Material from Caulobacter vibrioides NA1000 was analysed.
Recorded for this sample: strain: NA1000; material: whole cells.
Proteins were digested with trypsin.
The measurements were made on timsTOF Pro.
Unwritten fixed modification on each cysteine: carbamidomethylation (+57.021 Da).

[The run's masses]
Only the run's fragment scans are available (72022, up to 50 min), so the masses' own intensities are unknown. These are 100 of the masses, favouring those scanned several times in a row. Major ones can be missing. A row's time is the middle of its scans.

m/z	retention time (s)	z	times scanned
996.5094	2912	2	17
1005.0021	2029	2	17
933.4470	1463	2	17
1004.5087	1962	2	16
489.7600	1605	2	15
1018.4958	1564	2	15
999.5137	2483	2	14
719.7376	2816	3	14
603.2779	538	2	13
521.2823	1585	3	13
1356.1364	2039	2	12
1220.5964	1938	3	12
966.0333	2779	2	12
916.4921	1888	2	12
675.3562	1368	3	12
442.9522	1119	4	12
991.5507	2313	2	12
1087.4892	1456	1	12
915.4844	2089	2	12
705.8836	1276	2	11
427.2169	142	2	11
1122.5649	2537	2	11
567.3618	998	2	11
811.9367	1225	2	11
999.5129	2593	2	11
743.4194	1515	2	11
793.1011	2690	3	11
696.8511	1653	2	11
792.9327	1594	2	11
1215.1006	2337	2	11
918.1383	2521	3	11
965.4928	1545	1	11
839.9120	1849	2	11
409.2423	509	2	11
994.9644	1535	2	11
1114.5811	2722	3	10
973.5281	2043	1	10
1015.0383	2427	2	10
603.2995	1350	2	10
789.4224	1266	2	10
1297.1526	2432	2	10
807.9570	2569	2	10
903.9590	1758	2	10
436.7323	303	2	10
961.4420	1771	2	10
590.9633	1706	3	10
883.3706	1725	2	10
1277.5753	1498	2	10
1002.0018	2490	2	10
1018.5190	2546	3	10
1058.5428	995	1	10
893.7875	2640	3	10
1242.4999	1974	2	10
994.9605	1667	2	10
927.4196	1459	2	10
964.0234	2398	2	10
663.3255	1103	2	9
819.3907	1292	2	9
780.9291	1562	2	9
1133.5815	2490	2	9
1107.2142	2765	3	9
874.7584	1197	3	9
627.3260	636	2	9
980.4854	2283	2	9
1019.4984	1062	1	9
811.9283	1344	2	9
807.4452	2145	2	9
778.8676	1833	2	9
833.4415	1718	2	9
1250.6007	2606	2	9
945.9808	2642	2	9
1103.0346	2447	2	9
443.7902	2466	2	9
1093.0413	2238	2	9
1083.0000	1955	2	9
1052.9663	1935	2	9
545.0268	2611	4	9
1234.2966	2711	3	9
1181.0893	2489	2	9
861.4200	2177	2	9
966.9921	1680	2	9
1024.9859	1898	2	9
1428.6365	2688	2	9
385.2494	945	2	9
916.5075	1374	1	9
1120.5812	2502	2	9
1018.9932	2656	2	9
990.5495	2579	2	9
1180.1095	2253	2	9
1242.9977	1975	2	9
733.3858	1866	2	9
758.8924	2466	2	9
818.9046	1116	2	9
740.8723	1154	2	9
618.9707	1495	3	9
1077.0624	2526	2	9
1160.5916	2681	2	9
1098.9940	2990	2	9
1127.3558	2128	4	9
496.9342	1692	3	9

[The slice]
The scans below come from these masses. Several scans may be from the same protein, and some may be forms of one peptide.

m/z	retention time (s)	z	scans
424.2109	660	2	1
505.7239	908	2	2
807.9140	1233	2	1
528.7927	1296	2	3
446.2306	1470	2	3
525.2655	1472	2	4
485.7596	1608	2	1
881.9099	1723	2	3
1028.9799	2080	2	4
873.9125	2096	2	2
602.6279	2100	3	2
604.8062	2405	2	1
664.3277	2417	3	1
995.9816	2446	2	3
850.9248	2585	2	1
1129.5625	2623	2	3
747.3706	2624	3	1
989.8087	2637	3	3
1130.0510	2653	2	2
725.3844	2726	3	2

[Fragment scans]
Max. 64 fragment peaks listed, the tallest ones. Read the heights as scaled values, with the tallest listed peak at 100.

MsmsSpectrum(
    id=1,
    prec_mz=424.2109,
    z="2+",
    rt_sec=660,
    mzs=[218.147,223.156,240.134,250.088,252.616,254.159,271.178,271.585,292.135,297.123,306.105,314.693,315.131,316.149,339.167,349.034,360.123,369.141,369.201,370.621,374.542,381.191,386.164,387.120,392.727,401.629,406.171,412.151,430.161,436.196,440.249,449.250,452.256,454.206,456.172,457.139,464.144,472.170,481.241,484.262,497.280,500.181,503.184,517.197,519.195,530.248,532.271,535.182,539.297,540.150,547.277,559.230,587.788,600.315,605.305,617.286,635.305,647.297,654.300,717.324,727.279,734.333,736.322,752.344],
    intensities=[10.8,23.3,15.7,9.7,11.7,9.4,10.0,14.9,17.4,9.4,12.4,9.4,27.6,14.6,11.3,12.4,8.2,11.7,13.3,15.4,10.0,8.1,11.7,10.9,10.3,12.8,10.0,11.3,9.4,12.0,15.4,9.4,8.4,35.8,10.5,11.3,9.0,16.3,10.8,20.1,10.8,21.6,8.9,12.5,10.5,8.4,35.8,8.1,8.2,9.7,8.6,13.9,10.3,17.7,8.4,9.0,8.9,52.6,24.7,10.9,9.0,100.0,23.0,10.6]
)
Matches:
- LSDENAAK (confidence 95%)
Source protein: Thiol:disulfide interchange protein dsbA (CCNA_00379, A0A0H3C562)
Fragment matches: y2 218.147 | y3-H2O 271.178 | int ENA 315.131 | b3 316.149 | int ENAA 386.164 | y5 532.271 | b5 559.230 | y6 647.297 | y7 734.333

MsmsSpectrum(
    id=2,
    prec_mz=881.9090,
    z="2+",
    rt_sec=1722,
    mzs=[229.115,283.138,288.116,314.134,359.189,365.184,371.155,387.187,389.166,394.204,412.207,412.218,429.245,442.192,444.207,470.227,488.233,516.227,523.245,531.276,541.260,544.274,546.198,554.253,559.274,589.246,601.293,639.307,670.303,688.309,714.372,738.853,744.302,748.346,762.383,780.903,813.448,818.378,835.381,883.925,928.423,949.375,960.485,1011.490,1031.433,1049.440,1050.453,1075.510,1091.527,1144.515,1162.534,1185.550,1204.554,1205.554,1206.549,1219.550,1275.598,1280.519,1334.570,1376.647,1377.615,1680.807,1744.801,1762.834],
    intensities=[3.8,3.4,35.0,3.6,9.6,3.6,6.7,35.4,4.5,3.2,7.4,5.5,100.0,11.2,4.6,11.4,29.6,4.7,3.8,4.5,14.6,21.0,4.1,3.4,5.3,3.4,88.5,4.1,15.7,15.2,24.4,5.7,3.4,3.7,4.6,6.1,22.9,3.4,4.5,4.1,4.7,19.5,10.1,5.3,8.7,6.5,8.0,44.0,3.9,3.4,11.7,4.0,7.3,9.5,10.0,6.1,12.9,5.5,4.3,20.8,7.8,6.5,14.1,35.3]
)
Matches:
- SAEVTAEDM(ox)VLGDPNAK (confidence 99%)
Source protein: Thiol:disulfide interchange protein dsbA (CCNA_00379, A0A0H3C562)
Fragment matches: int PNA 283.138 | b3 288.116 | a4 359.189 | b4 387.187 | y4-NH3 412.218 | y4 429.245 | b5-H2O 470.227 | b5 488.233 | a6 531.276 | b6-H2O 541.260 | y5 544.274 | b6 559.274 | y6 601.293 | b7-H2O 670.303 | b7 688.309 | y7 714.372 | y8 813.448 | y9 960.485 | b10-H2O 1031.433 | b10 1049.440 | y10 1075.510 | b11-H2O 1144.515 | b11 1162.534 | y11 1204.554 | y11 isotope 1205.554 | y11 2nd isotope 1206.549 | b12 1219.550 | y12 1275.598 | b13 1334.570 | y13 1376.647

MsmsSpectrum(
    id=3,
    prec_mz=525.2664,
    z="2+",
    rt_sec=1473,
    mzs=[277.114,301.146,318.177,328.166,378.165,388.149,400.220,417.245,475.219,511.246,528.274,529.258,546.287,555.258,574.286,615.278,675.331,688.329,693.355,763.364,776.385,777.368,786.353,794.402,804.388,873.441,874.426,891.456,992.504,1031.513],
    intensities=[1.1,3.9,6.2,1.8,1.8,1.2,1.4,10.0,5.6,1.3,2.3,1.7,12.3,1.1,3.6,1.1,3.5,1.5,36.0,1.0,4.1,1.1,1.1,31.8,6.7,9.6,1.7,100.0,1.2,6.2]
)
Matches:
- GTPTFEVNGK (confidence 99%)
Source protein: Thiol:disulfide interchange protein dsbA (CCNA_00379, A0A0H3C562)
Fragment matches: y3 318.177 | int TFE 378.165 | y4-NH3 400.220 | y4 417.245 | int PTFE 475.219 | y5-H2O 528.274 | y5-NH3 529.258 | y5 546.287 | int PTFEV 574.286 | b6-H2O 615.278 | int PTFEVN 688.329 | y6 693.355 | y7-H2O 776.385 | y7 794.402 | y8-H2O 873.441 | y8-NH3 874.426 | y8 891.456 | y9 992.504

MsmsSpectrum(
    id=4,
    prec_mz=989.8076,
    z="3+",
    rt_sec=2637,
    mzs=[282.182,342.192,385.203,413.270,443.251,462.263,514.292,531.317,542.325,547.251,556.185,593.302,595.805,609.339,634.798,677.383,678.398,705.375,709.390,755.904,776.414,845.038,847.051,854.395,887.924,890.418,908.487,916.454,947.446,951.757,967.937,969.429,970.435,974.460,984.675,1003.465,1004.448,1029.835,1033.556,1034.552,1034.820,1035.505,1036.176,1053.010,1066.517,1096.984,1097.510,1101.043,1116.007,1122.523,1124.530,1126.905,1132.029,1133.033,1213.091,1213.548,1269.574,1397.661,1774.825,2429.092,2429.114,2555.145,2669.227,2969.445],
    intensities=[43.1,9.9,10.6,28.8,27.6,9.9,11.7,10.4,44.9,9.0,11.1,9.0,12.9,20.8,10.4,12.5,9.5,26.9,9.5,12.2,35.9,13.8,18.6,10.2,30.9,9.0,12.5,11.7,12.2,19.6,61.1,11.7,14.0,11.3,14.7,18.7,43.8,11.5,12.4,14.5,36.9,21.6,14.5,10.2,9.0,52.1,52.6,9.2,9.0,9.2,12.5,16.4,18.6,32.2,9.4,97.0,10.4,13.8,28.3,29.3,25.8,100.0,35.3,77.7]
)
Matches:
- VTVIEYASVACPHCATWNAEVFPAFK (confidence 90%)
Source protein: Thiol:disulfide interchange protein dsbA (CCNA_00379, A0A0H3C562)
Fragment matches: b3-H2O 282.182 | b4 413.270 | int TVIE 443.251 | y4 462.263 | b5 542.325 | y10-H2O++ 595.805 | y5 609.339 | a6 677.383 | b6 705.375 | b7 776.414 | y15++ 887.924 | y8 908.487 | y16++ 967.937 | y17++ 1003.465 | b10 1033.556 | b10 isotope 1034.552 | y18++ 1053.010 | y20++ 1132.029 | y21++ 1213.548 | y22-NH3++ 1269.574 | y15 1774.825 | y22 2555.145

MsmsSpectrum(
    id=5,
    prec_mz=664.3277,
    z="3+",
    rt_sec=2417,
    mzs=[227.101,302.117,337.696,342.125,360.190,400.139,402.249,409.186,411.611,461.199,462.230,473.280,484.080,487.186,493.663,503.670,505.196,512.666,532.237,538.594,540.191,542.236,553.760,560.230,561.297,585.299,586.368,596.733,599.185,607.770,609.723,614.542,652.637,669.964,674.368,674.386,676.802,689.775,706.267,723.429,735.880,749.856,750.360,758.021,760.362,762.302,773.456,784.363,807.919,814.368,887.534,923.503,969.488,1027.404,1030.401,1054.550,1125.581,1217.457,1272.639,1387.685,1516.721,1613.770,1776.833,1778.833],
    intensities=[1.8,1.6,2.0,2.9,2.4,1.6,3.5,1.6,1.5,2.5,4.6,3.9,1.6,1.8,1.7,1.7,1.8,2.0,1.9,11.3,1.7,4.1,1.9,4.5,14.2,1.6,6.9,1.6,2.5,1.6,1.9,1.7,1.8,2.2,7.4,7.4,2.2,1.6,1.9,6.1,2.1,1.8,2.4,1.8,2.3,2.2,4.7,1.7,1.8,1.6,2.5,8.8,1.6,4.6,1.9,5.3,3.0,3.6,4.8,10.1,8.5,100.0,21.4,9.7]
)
Matches:
- LTYPEDFAMAEHLAGVAR (confidence 99%)
Source protein: Bifunctional enzyme IspD/IspF (ispDF, B8GW85)
Fragment matches: int PE 227.101 | b3-H2O 360.190 | y4 402.249 | y5 473.280 | int YPED 505.196 | y15+++ 538.594 | y6 586.368 | y7 723.429 | y14-H2O++ 749.856 | y14-NH3++ 750.360 | y9 923.503 | y10 1054.550 | y11 1125.581 | y12 1272.639 | y13 1387.685 | y14 1516.721 | y15 1613.770 | y16 1776.833

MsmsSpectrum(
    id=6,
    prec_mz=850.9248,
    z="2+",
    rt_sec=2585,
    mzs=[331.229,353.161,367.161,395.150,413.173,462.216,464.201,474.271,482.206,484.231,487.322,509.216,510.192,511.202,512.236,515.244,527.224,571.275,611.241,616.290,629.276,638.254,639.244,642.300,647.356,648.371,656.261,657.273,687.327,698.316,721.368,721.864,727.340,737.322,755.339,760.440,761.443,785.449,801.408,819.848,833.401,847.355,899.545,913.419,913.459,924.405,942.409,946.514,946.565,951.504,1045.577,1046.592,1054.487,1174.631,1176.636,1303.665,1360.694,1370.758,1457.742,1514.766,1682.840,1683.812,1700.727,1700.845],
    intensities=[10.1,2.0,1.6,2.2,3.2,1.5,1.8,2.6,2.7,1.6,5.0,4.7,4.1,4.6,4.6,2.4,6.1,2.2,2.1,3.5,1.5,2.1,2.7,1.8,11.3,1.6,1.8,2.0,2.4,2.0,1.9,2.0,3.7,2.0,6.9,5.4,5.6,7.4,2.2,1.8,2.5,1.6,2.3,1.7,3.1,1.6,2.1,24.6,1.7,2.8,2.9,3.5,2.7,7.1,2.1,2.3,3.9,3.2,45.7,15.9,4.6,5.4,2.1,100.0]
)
Matches:
- WGPGEEVWLCGVAIK (confidence 99%)
Source protein: Bifunctional enzyme IspD/IspF (ispDF, B8GW85)
Fragment matches: y3 331.229 | y5 487.322 | b5-H2O 509.216 | int PGEEV 512.236 | b5 527.224 | b6-H2O 638.254 | y6 647.356 | b6 656.261 | int PGEEVW 698.316 | a7 727.340 | b7-H2O 737.322 | b7 755.339 | y7 760.440 | y8 946.514 | y9 1045.577 | b9 1054.487 | y10 1174.631 | y11 1303.665 | y12 1360.694 | y13 1457.742 | y14 1514.766 | precursor 1700.845

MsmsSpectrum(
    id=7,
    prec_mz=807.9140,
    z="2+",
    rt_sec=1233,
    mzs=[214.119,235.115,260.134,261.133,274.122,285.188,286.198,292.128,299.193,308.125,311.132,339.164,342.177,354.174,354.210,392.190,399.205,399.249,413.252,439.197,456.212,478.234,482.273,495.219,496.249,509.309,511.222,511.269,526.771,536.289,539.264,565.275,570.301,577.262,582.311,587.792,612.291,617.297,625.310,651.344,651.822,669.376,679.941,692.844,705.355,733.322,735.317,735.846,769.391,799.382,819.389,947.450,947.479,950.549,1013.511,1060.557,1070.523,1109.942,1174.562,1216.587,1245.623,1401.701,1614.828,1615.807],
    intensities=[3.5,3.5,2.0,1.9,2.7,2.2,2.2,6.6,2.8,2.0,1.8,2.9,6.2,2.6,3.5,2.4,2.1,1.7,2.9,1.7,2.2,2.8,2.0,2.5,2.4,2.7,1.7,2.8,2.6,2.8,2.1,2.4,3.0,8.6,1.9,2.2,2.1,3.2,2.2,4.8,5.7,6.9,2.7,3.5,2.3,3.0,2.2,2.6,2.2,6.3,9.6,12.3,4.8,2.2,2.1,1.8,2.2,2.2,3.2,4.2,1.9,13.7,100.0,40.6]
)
Matches:
- GGVVGANIGANKDATDR (confidence 99%)
Source protein: Dihydroorotate dehydrogenase (quinone) (CCNA_00562, A0A0H3C744)
Fragment matches: b3 214.119 | int VGAN 342.177 | b12-NH3++ 511.269 | y5 577.262 | y11++ 587.792 | b8-NH3 651.344 | y13++ 651.822 | y14-NH3++ 692.844 | y6 705.355 | y7 819.389 | y9 947.450 | y10 1060.557 | y11 1174.562 | y12 1245.623 | y14 1401.701

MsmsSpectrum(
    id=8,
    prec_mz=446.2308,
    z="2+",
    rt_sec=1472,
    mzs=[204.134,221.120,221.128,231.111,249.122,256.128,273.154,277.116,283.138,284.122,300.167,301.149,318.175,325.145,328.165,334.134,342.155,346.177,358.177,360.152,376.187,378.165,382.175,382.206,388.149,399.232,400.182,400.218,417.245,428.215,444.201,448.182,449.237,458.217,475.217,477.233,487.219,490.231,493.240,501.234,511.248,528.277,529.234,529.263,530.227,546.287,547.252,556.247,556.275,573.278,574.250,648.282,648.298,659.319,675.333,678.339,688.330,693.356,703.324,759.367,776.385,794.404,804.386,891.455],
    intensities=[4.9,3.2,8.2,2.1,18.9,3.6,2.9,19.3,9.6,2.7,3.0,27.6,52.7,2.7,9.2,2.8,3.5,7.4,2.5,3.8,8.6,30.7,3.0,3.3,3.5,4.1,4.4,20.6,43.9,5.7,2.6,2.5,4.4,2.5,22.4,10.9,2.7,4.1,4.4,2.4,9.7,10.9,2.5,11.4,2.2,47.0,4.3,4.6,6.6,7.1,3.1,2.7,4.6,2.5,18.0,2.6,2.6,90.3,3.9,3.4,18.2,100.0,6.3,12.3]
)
Relative to scan 3, this peptide measures about 158.07 Da lighter. Recurring here: scan 3's y3, y4, y5, y6 and y7.
Matches:
- PTFEVNGK (confidence 99%)
Source protein: Thiol:disulfide interchange protein dsbA (CCNA_00379, A0A0H3C562)
Fragment matches: y2 204.134 | int TF-CO 221.128 | int TF-H2O 231.111 | int TF 249.122 | int FE 277.116 | y3-H2O 300.167 | y3-NH3 301.149 | y3 318.175 | b3-H2O 328.165 | b3 346.177 | int FEV-H2O 358.177 | int TFE-H2O 360.152 | int FEV 376.187 | int TFE 378.165 | y4-H2O 399.232 | int EVNG 400.182 | y4-NH3 400.218 | y4 417.245 | b4 475.217 | int TFEV 477.233 | int FEVN 490.231 | y5-H2O 528.277 | y5-NH3 529.263 | y5 546.287 | b5-H2O 556.275 | b6 688.330 | y6 693.356 | y7-H2O 776.385 | y7 794.404 | precursor 891.455

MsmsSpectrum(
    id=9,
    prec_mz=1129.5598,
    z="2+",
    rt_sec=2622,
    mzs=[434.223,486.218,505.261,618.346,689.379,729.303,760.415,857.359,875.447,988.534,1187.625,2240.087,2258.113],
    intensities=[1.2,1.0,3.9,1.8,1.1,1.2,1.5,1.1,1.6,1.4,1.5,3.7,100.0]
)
Matches:
- LGGEEGGEQTLAQLDAAIAEASK (confidence 90%)
Source protein: Thiol:disulfide interchange protein dsbA (CCNA_00379, A0A0H3C562)
Fragment matches: y4 434.223 | b5 486.218 | y5 505.261 | y6 618.346 | y7 689.379 | b8 729.303 | y8 760.415 | b9 857.359 | y9 875.447 | y10 988.534 | y12 1187.625 | precursor 2258.113

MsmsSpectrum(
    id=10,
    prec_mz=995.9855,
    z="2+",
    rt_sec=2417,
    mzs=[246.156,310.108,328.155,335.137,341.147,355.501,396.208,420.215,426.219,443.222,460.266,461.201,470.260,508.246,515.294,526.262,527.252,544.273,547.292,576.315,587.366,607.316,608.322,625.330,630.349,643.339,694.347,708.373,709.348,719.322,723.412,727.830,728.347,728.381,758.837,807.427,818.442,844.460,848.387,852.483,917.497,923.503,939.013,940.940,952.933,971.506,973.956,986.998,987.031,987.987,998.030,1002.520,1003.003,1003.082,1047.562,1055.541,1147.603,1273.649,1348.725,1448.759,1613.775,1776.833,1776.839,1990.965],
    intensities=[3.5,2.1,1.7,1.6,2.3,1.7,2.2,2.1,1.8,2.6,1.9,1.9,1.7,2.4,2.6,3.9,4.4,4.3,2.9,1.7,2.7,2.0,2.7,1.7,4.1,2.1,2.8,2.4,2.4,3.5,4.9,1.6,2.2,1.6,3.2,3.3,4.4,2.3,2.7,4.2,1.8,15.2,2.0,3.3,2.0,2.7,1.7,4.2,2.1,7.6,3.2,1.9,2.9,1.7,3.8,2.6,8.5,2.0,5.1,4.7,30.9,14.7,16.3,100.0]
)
Same neutral mass as scan 5, at another charge and at about the same time. Shared peaks include that scan's y7, y9, y15 and y16.
Matches:
- LTYPEDFAMAEHLAGVAR (confidence 90%)
Source protein: Bifunctional enzyme IspD/IspF (ispDF, B8GW85)
Fragment matches: y2 246.156 | y13++ 694.347 | b6 719.322 | y7 723.412 | b7-H2O 848.387 | y8 852.483 | y9 923.503 | precursor-H2O++ 986.998 | y15 1613.775 | y16 1776.839 | precursor 1990.965
Probably mixed in: NQTVTVTVTEVTSGGIEVR/2 at m/z 995.53, with b4 443.222 | b5 544.273 | b6 643.339 | y8 818.442 | y11 1147.603

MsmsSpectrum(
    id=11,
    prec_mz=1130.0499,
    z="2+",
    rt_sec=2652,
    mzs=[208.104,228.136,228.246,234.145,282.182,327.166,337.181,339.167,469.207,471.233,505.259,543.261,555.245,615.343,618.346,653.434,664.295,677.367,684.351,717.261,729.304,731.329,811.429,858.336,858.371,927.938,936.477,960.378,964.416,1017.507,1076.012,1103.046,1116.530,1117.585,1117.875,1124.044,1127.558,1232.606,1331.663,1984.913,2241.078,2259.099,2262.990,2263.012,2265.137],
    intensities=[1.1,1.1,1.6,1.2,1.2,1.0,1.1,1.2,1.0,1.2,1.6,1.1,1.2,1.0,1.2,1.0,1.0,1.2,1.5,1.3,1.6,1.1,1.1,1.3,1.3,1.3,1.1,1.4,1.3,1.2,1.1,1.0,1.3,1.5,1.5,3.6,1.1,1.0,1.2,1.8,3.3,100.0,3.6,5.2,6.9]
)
Relative to scan 9, the neutral mass is about 0.98 Da heavier. Shared peaks include scan 9's b8, y5 and y6.
Matches:
- LGGEEGGEQTLAQ(deam)LDAAIAEASK (confidence 55%)
- LGGEEGGEQ(deam)TLAQLDAAIAEASK (confidence 25%)
The fragments leave the site open.
Source protein: Thiol:disulfide interchange protein dsbA (CCNA_00379, A0A0H3C562)
Fragment matches for the first candidate: b3 228.136 | y2 234.145 | b4-H2O 339.167 | y5 505.259 | y6 618.346 | b8 729.304 | y11 1117.585 | precursor 2259.099

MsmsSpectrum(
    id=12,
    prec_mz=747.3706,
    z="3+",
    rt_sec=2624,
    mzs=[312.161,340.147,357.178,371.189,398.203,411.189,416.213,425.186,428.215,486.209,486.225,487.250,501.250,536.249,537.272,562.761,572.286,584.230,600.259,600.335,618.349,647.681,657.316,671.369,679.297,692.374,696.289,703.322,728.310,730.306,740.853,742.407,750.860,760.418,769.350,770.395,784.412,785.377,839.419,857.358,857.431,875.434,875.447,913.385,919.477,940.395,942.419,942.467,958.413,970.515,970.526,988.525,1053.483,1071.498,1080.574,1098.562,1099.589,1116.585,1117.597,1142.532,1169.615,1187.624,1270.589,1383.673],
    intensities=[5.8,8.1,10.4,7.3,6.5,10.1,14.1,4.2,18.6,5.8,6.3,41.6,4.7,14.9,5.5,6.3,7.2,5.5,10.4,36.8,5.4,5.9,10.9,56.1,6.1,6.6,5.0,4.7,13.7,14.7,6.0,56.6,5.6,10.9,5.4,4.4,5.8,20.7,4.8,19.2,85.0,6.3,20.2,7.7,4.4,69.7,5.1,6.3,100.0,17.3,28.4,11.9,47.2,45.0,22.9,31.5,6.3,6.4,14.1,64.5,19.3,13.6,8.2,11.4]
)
Matches: none found

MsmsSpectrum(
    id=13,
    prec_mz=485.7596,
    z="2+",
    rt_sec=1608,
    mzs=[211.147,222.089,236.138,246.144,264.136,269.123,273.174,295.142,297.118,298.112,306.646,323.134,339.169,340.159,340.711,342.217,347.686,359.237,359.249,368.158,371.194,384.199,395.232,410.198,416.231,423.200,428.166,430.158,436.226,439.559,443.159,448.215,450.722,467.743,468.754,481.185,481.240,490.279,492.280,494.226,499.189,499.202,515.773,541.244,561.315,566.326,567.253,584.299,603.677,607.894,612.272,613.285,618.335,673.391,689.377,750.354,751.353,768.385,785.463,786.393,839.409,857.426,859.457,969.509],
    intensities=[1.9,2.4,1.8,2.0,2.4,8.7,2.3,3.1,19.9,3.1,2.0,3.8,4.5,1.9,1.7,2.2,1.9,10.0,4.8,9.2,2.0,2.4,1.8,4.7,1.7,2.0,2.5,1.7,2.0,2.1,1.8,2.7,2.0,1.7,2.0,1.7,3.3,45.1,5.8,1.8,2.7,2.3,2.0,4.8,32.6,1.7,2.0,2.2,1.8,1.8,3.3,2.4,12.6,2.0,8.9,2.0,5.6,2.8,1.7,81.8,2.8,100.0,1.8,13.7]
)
Matches:
- LAN(-nh3)AGAMLAR (confidence 75%)
Source protein: Thiol:disulfide interchange protein dsbA (CCNA_00379, A0A0H3C562), if the peptide is right
Fragment matches: b3-H2O 264.136 | int AN(-nh3)AG 297.118 | y3-NH3 342.217 | y3 359.237 | b5 410.198 | b6 481.240 | y4 490.279 | y5 561.315 | b7 612.272 | y6 618.335 | y7 689.377 | y8 786.393 | y9 857.426

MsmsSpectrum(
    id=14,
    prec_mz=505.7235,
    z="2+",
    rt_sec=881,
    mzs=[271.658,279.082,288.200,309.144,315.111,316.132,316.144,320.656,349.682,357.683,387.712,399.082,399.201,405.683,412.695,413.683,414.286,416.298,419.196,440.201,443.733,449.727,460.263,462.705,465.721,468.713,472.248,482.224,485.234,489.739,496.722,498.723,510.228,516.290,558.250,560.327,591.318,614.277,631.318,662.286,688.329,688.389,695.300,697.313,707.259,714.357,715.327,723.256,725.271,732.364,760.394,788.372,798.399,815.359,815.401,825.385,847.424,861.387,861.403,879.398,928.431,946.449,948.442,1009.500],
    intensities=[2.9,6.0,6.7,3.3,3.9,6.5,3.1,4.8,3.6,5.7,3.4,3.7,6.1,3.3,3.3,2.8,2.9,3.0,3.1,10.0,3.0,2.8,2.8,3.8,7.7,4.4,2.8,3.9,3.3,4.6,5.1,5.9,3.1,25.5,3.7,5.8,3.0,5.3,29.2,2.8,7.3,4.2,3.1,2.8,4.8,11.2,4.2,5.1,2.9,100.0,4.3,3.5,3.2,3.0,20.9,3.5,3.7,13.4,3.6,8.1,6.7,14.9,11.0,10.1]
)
Matches:
- MM(ox)TDNNIR (confidence 99%)
Source protein: Thiol:disulfide interchange protein dsbA (CCNA_00379, A0A0H3C562)
Fragment matches: b2 279.082 | y2 288.200 | b3-CH4SO 316.132 | y6-H2O++ 357.683 | y7++ 440.201 | precursor-H2O++ 496.722 | y4 516.290 | y5 631.318 | y6-H2O 714.357 | y6-NH3 715.327 | b6 723.256 | y6 732.364 | y7-CH4SO 815.401 | y7-H2O 861.387 | y7 879.398

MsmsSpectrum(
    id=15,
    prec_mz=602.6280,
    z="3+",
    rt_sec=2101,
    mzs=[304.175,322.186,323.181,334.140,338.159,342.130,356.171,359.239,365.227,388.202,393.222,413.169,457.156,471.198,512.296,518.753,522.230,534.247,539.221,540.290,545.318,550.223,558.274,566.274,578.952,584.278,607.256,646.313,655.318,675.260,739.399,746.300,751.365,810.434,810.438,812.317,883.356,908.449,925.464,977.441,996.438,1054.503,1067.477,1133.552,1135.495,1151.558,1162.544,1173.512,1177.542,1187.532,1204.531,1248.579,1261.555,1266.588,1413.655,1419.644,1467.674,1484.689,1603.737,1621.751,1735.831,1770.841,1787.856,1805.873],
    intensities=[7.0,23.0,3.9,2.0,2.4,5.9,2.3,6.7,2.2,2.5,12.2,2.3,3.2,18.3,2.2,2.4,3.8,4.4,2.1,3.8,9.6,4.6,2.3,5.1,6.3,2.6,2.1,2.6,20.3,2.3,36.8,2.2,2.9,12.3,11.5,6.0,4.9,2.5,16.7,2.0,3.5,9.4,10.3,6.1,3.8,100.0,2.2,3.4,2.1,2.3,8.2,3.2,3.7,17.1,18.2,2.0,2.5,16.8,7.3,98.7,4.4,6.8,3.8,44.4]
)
Matches:
- ALHAFDPEDAHGWAIR (confidence 99%)
Source protein: Dihydroorotate dehydrogenase (quinone) (CCNA_00562, A0A0H3C744)
Fragment matches: b3-H2O 304.175 | b3 322.186 | int AFD 334.140 | int DPE 342.130 | int HAF 356.171 | y3 359.239 | a4 365.227 | b4 393.222 | int PEDA 413.169 | int DPED 457.156 | int HAFD 471.198 | a5 512.296 | y9-H2O++ 518.753 | b10++ 534.247 | b5 540.290 | y4 545.318 | int PEDAH 550.223 | y15+++ 578.952 | b6 655.318 | y6 739.399 | y7 810.438 | y8 925.464 | b9 996.438 | y9 1054.503 | b10 1067.477 | y10-H2O 1133.552 | y10 1151.558 | b11 1204.531 | y11-H2O 1248.579 | b12 1261.555 | y11 1266.588 | y12 1413.655 | y13-NH3 1467.674 | y13 1484.689 | y14-H2O 1603.737 | y14 1621.751 | precursor 1805.873

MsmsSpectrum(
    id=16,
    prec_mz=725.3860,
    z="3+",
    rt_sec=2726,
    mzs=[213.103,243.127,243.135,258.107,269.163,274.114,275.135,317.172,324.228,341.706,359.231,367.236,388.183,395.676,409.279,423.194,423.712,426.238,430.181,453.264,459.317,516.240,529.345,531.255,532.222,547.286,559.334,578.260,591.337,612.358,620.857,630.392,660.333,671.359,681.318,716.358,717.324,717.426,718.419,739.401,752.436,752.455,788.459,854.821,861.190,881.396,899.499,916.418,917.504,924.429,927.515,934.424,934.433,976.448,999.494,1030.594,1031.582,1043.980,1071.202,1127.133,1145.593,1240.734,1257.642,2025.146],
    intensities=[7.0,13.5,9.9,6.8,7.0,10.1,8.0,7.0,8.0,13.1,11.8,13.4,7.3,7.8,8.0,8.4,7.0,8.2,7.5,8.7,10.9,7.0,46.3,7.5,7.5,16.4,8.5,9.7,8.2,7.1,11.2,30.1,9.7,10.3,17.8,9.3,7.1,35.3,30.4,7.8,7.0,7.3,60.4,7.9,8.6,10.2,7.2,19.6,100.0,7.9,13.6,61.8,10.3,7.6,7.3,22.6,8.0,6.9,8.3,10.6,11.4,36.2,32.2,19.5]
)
Matches:
- FAGESGGLSGAPLLEASTAVLAR (confidence 90%)
Source protein: Dihydroorotate dehydrogenase (quinone) (CCNA_00562, A0A0H3C744)
Fragment matches: int LE 243.135 | int AGE 258.107 | int PLL 324.228 | y5 529.345 | y12-NH3++ 612.358 | y12++ 620.857 | y6 630.392 | y7 717.426 | y8 788.459 | y9-H2O 899.499 | b11-H2O 916.418 | y9 917.504 | b11 934.424 | y10 1030.594 | y12 1240.734 | b14 1257.642

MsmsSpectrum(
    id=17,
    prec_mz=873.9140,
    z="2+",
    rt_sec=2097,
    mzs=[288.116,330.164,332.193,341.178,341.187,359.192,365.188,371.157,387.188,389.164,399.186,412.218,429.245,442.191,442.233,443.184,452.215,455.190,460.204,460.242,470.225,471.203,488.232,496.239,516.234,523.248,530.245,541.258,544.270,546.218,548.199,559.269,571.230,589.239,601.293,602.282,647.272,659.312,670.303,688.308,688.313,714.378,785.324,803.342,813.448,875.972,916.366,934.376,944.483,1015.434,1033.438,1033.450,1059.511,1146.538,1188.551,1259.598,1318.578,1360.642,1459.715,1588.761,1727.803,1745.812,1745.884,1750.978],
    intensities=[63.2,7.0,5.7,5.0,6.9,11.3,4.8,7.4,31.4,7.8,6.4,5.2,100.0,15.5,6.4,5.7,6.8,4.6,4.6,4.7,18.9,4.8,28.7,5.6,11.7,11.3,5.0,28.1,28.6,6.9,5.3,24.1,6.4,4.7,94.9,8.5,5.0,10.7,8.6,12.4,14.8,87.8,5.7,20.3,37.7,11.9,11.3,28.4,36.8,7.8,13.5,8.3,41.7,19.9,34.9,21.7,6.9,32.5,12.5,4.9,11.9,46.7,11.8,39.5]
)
Relative to scan 2, this peptide measures about 15.99 Da lighter. Recurring here: scan 2's b5, b6, b7, y4, y5, y6, y7 and y8. Shifted by that mass: that scan's b10 to 1033.450, b11 to 1146.538, b13 to 1318.578, y9 to 944.483, y10 to 1059.511.
Matches:
- SAEVTAEDMVLGDPNAK (confidence 99%)
Source protein: Thiol:disulfide interchange protein dsbA (CCNA_00379, A0A0H3C562)
Fragment matches: b3 288.116 | int EVT 330.164 | y3 332.193 | a4 359.192 | b4 387.188 | y4-NH3 412.218 | y4 429.245 | a5 460.242 | b5-H2O 470.225 | b5 488.232 | b6-H2O 541.258 | y5 544.270 | b6 559.269 | y6 601.293 | b7-H2O 670.303 | b7 688.313 | y7 714.378 | b8-H2O 785.324 | b8 803.342 | y8 813.448 | b9-H2O 916.366 | b9 934.376 | y9 944.483 | b10-H2O 1015.434 | b10 1033.450 | y10 1059.511 | b11 1146.538 | y11 1188.551 | y12 1259.598 | b13 1318.578 | y13 1360.642 | y14 1459.715 | y15 1588.761

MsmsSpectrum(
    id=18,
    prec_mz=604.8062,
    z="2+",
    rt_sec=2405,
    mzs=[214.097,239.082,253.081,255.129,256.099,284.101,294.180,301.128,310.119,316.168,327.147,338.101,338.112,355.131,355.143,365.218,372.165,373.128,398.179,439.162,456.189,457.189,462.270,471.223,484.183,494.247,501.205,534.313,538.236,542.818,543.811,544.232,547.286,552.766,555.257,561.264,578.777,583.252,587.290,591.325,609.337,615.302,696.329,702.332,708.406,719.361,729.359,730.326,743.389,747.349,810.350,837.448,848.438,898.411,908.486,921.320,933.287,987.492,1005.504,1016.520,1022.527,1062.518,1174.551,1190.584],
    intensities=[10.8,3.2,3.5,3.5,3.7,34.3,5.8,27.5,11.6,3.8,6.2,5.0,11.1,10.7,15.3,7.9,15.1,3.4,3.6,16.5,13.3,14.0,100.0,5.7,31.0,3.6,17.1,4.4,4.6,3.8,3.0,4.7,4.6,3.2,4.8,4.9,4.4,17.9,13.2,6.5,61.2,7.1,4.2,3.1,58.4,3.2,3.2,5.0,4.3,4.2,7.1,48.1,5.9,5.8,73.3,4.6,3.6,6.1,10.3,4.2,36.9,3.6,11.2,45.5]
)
Relative to scan 4, this peptide measures about 1758.80 Da lighter. Recurring here: that scan's y4, y5 and y8.
Matches:
- WNAEVFPAFK (confidence 99%)
Source protein: Thiol:disulfide interchange protein dsbA (CCNA_00379, A0A0H3C562)
Fragment matches: b2-NH3 284.101 | y2 294.180 | b2 301.128 | b3-NH3 355.143 | y3 365.218 | b3 372.165 | y4 462.270 | b4-NH3 484.183 | b4 501.205 | b5-NH3 583.252 | y5 609.337 | y6 708.406 | b6 747.349 | y7 837.448 | b8-NH3 898.411 | y8 908.486 | y9-NH3 1005.504 | y9 1022.527

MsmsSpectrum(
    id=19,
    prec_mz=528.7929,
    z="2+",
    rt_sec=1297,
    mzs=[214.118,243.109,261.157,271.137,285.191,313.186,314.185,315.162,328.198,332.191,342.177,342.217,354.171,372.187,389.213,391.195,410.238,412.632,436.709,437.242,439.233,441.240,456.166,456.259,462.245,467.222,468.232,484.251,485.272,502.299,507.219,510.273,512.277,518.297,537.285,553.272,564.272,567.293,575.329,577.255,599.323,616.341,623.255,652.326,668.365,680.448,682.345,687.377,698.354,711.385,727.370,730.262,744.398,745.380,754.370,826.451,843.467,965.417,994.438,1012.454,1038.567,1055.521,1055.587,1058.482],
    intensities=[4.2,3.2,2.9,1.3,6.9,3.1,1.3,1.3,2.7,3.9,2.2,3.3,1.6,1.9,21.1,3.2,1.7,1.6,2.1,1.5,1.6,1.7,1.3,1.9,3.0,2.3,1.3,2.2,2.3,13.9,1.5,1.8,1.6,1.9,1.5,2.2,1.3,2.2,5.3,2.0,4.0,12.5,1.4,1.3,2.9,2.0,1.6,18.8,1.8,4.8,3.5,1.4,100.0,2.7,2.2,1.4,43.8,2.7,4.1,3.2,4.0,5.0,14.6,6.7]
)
Compared with scan 7, the neutral mass is about 558.24 Da lighter. Recurring here: scan 7's b3. Shifted by that mass: scan 7's y9 to 389.213 (y4 here), y12 to 687.377 (y7 here), y14 to 843.467 (y9 here).
Matches:
- GGVVGANIGANK (confidence 99%)
Source protein: Dihydroorotate dehydrogenase (quinone) (CCNA_00562, A0A0H3C744)
Fragment matches: b3 214.118 | int GAN 243.109 | y2 261.157 | a4 285.191 | b4 313.186 | y3-NH3 315.162 | y3 332.191 | int VGAN 342.177 | y4-NH3 372.187 | y4 389.213 | b6 441.240 | y5-NH3 485.272 | y5 502.299 | y6 616.341 | b8 668.365 | y7 687.377 | y8-NH3 727.370 | y8 744.398 | y9 843.467

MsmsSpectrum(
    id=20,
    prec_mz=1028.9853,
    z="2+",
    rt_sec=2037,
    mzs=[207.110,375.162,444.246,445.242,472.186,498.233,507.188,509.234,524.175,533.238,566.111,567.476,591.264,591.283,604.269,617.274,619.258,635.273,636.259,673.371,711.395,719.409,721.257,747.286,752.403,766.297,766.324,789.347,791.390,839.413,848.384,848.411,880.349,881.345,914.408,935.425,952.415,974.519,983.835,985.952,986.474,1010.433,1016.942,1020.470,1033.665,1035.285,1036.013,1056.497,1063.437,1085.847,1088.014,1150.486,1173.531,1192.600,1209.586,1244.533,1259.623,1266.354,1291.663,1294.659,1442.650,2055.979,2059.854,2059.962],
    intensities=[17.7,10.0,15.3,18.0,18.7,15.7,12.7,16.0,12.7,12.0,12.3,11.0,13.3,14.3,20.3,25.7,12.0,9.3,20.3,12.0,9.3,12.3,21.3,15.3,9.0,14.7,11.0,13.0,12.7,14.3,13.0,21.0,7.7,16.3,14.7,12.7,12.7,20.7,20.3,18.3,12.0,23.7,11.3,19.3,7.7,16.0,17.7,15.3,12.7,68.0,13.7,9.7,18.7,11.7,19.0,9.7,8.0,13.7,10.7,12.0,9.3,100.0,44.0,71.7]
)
Matches:
- AYANSGAMSVGSIGSIGGSQDK (confidence 90%)
Source protein: Flagellar hook-basal body complex protein FliE (fliE, Q9A9M3)
Fragment matches: a2 207.110 | y6 591.264 | b7-H2O 617.274 | b7 635.273 | b8 766.324 | y8 791.390 | y9 848.411 | b10 952.415 | precursor-NH3++ 1020.470 | y14 1291.663

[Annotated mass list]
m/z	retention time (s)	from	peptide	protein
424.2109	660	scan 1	LSDENAAK	Thiol:disulfide interchange protein dsbA (A0A0H3C562)
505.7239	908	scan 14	MM(ox)TDNNIR	Thiol:disulfide interchange protein dsbA (A0A0H3C562)
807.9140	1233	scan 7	GGVVGANIGANKDATDR	Dihydroorotate dehydrogenase (quinone) (A0A0H3C744)
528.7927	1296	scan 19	GGVVGANIGANK	Dihydroorotate dehydrogenase (quinone) (A0A0H3C744)
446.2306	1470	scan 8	PTFEVNGK	Thiol:disulfide interchange protein dsbA (A0A0H3C562)
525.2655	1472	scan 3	GTPTFEVNGK	Thiol:disulfide interchange protein dsbA (A0A0H3C562)
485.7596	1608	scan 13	LAN(-nh3)AGAMLAR (uncertain)	Thiol:disulfide interchange protein dsbA (A0A0H3C562), if the peptide is right
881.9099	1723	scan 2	SAEVTAEDM(ox)VLGDPNAK	Thiol:disulfide interchange protein dsbA (A0A0H3C562)
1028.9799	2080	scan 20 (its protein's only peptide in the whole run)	AYANSGAMSVGSIGSIGGSQDK	fliE (rests on one peptide)
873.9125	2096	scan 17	SAEVTAEDMVLGDPNAK	Thiol:disulfide interchange protein dsbA (A0A0H3C562)
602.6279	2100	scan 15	ALHAFDPEDAHGWAIR	Dihydroorotate dehydrogenase (quinone) (A0A0H3C744)
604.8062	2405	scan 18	WNAEVFPAFK	Thiol:disulfide interchange protein dsbA (A0A0H3C562)
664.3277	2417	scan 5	LTYPEDFAMAEHLAGVAR	ispDF
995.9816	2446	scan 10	LTYPEDFAMAEHLAGVAR	ispDF
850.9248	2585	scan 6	WGPGEEVWLCGVAIK	ispDF
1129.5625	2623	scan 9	LGGEEGGEQTLAQLDAAIAEASK	Thiol:disulfide interchange protein dsbA (A0A0H3C562)
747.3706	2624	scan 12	unassigned	-
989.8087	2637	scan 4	VTVIEYASVACPHCATWNAEVFPAFK	Thiol:disulfide interchange protein dsbA (A0A0H3C562)
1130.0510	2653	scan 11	LGGEEGGEQTLAQ(deam)LDAAIAEASK (site uncertain)	Thiol:disulfide interchange protein dsbA (A0A0H3C562)
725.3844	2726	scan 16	FAGESGGLSGAPLLEASTAVLAR	Dihydroorotate dehydrogenase (quinone) (A0A0H3C744)

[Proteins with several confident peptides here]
- Scans 1, 2, 3, 4, 8, 9, 11, 14, 17 and 18: 8 peptides of Thiol:disulfide interchange protein dsbA (CCNA_00379, A0A0H3C562). These scans cover residues 25-67, 148-155, 163-180 and 182-204 of its 204 residues. Scan 13 may belong here too.
- Scans 5, 6 and 10: 2 peptides of Bifunctional enzyme IspD/IspF (ispDF, B8GW85). These scans cover residues 206-223 and 236-250 of its 382 residues.
- Scans 7, 15, 16 and 19: 4 peptides of Dihydroorotate dehydrogenase (quinone) (CCNA_00562, A0A0H3C744). These scans cover residues 10-25, 132-148 and 256-278 of its 352 residues.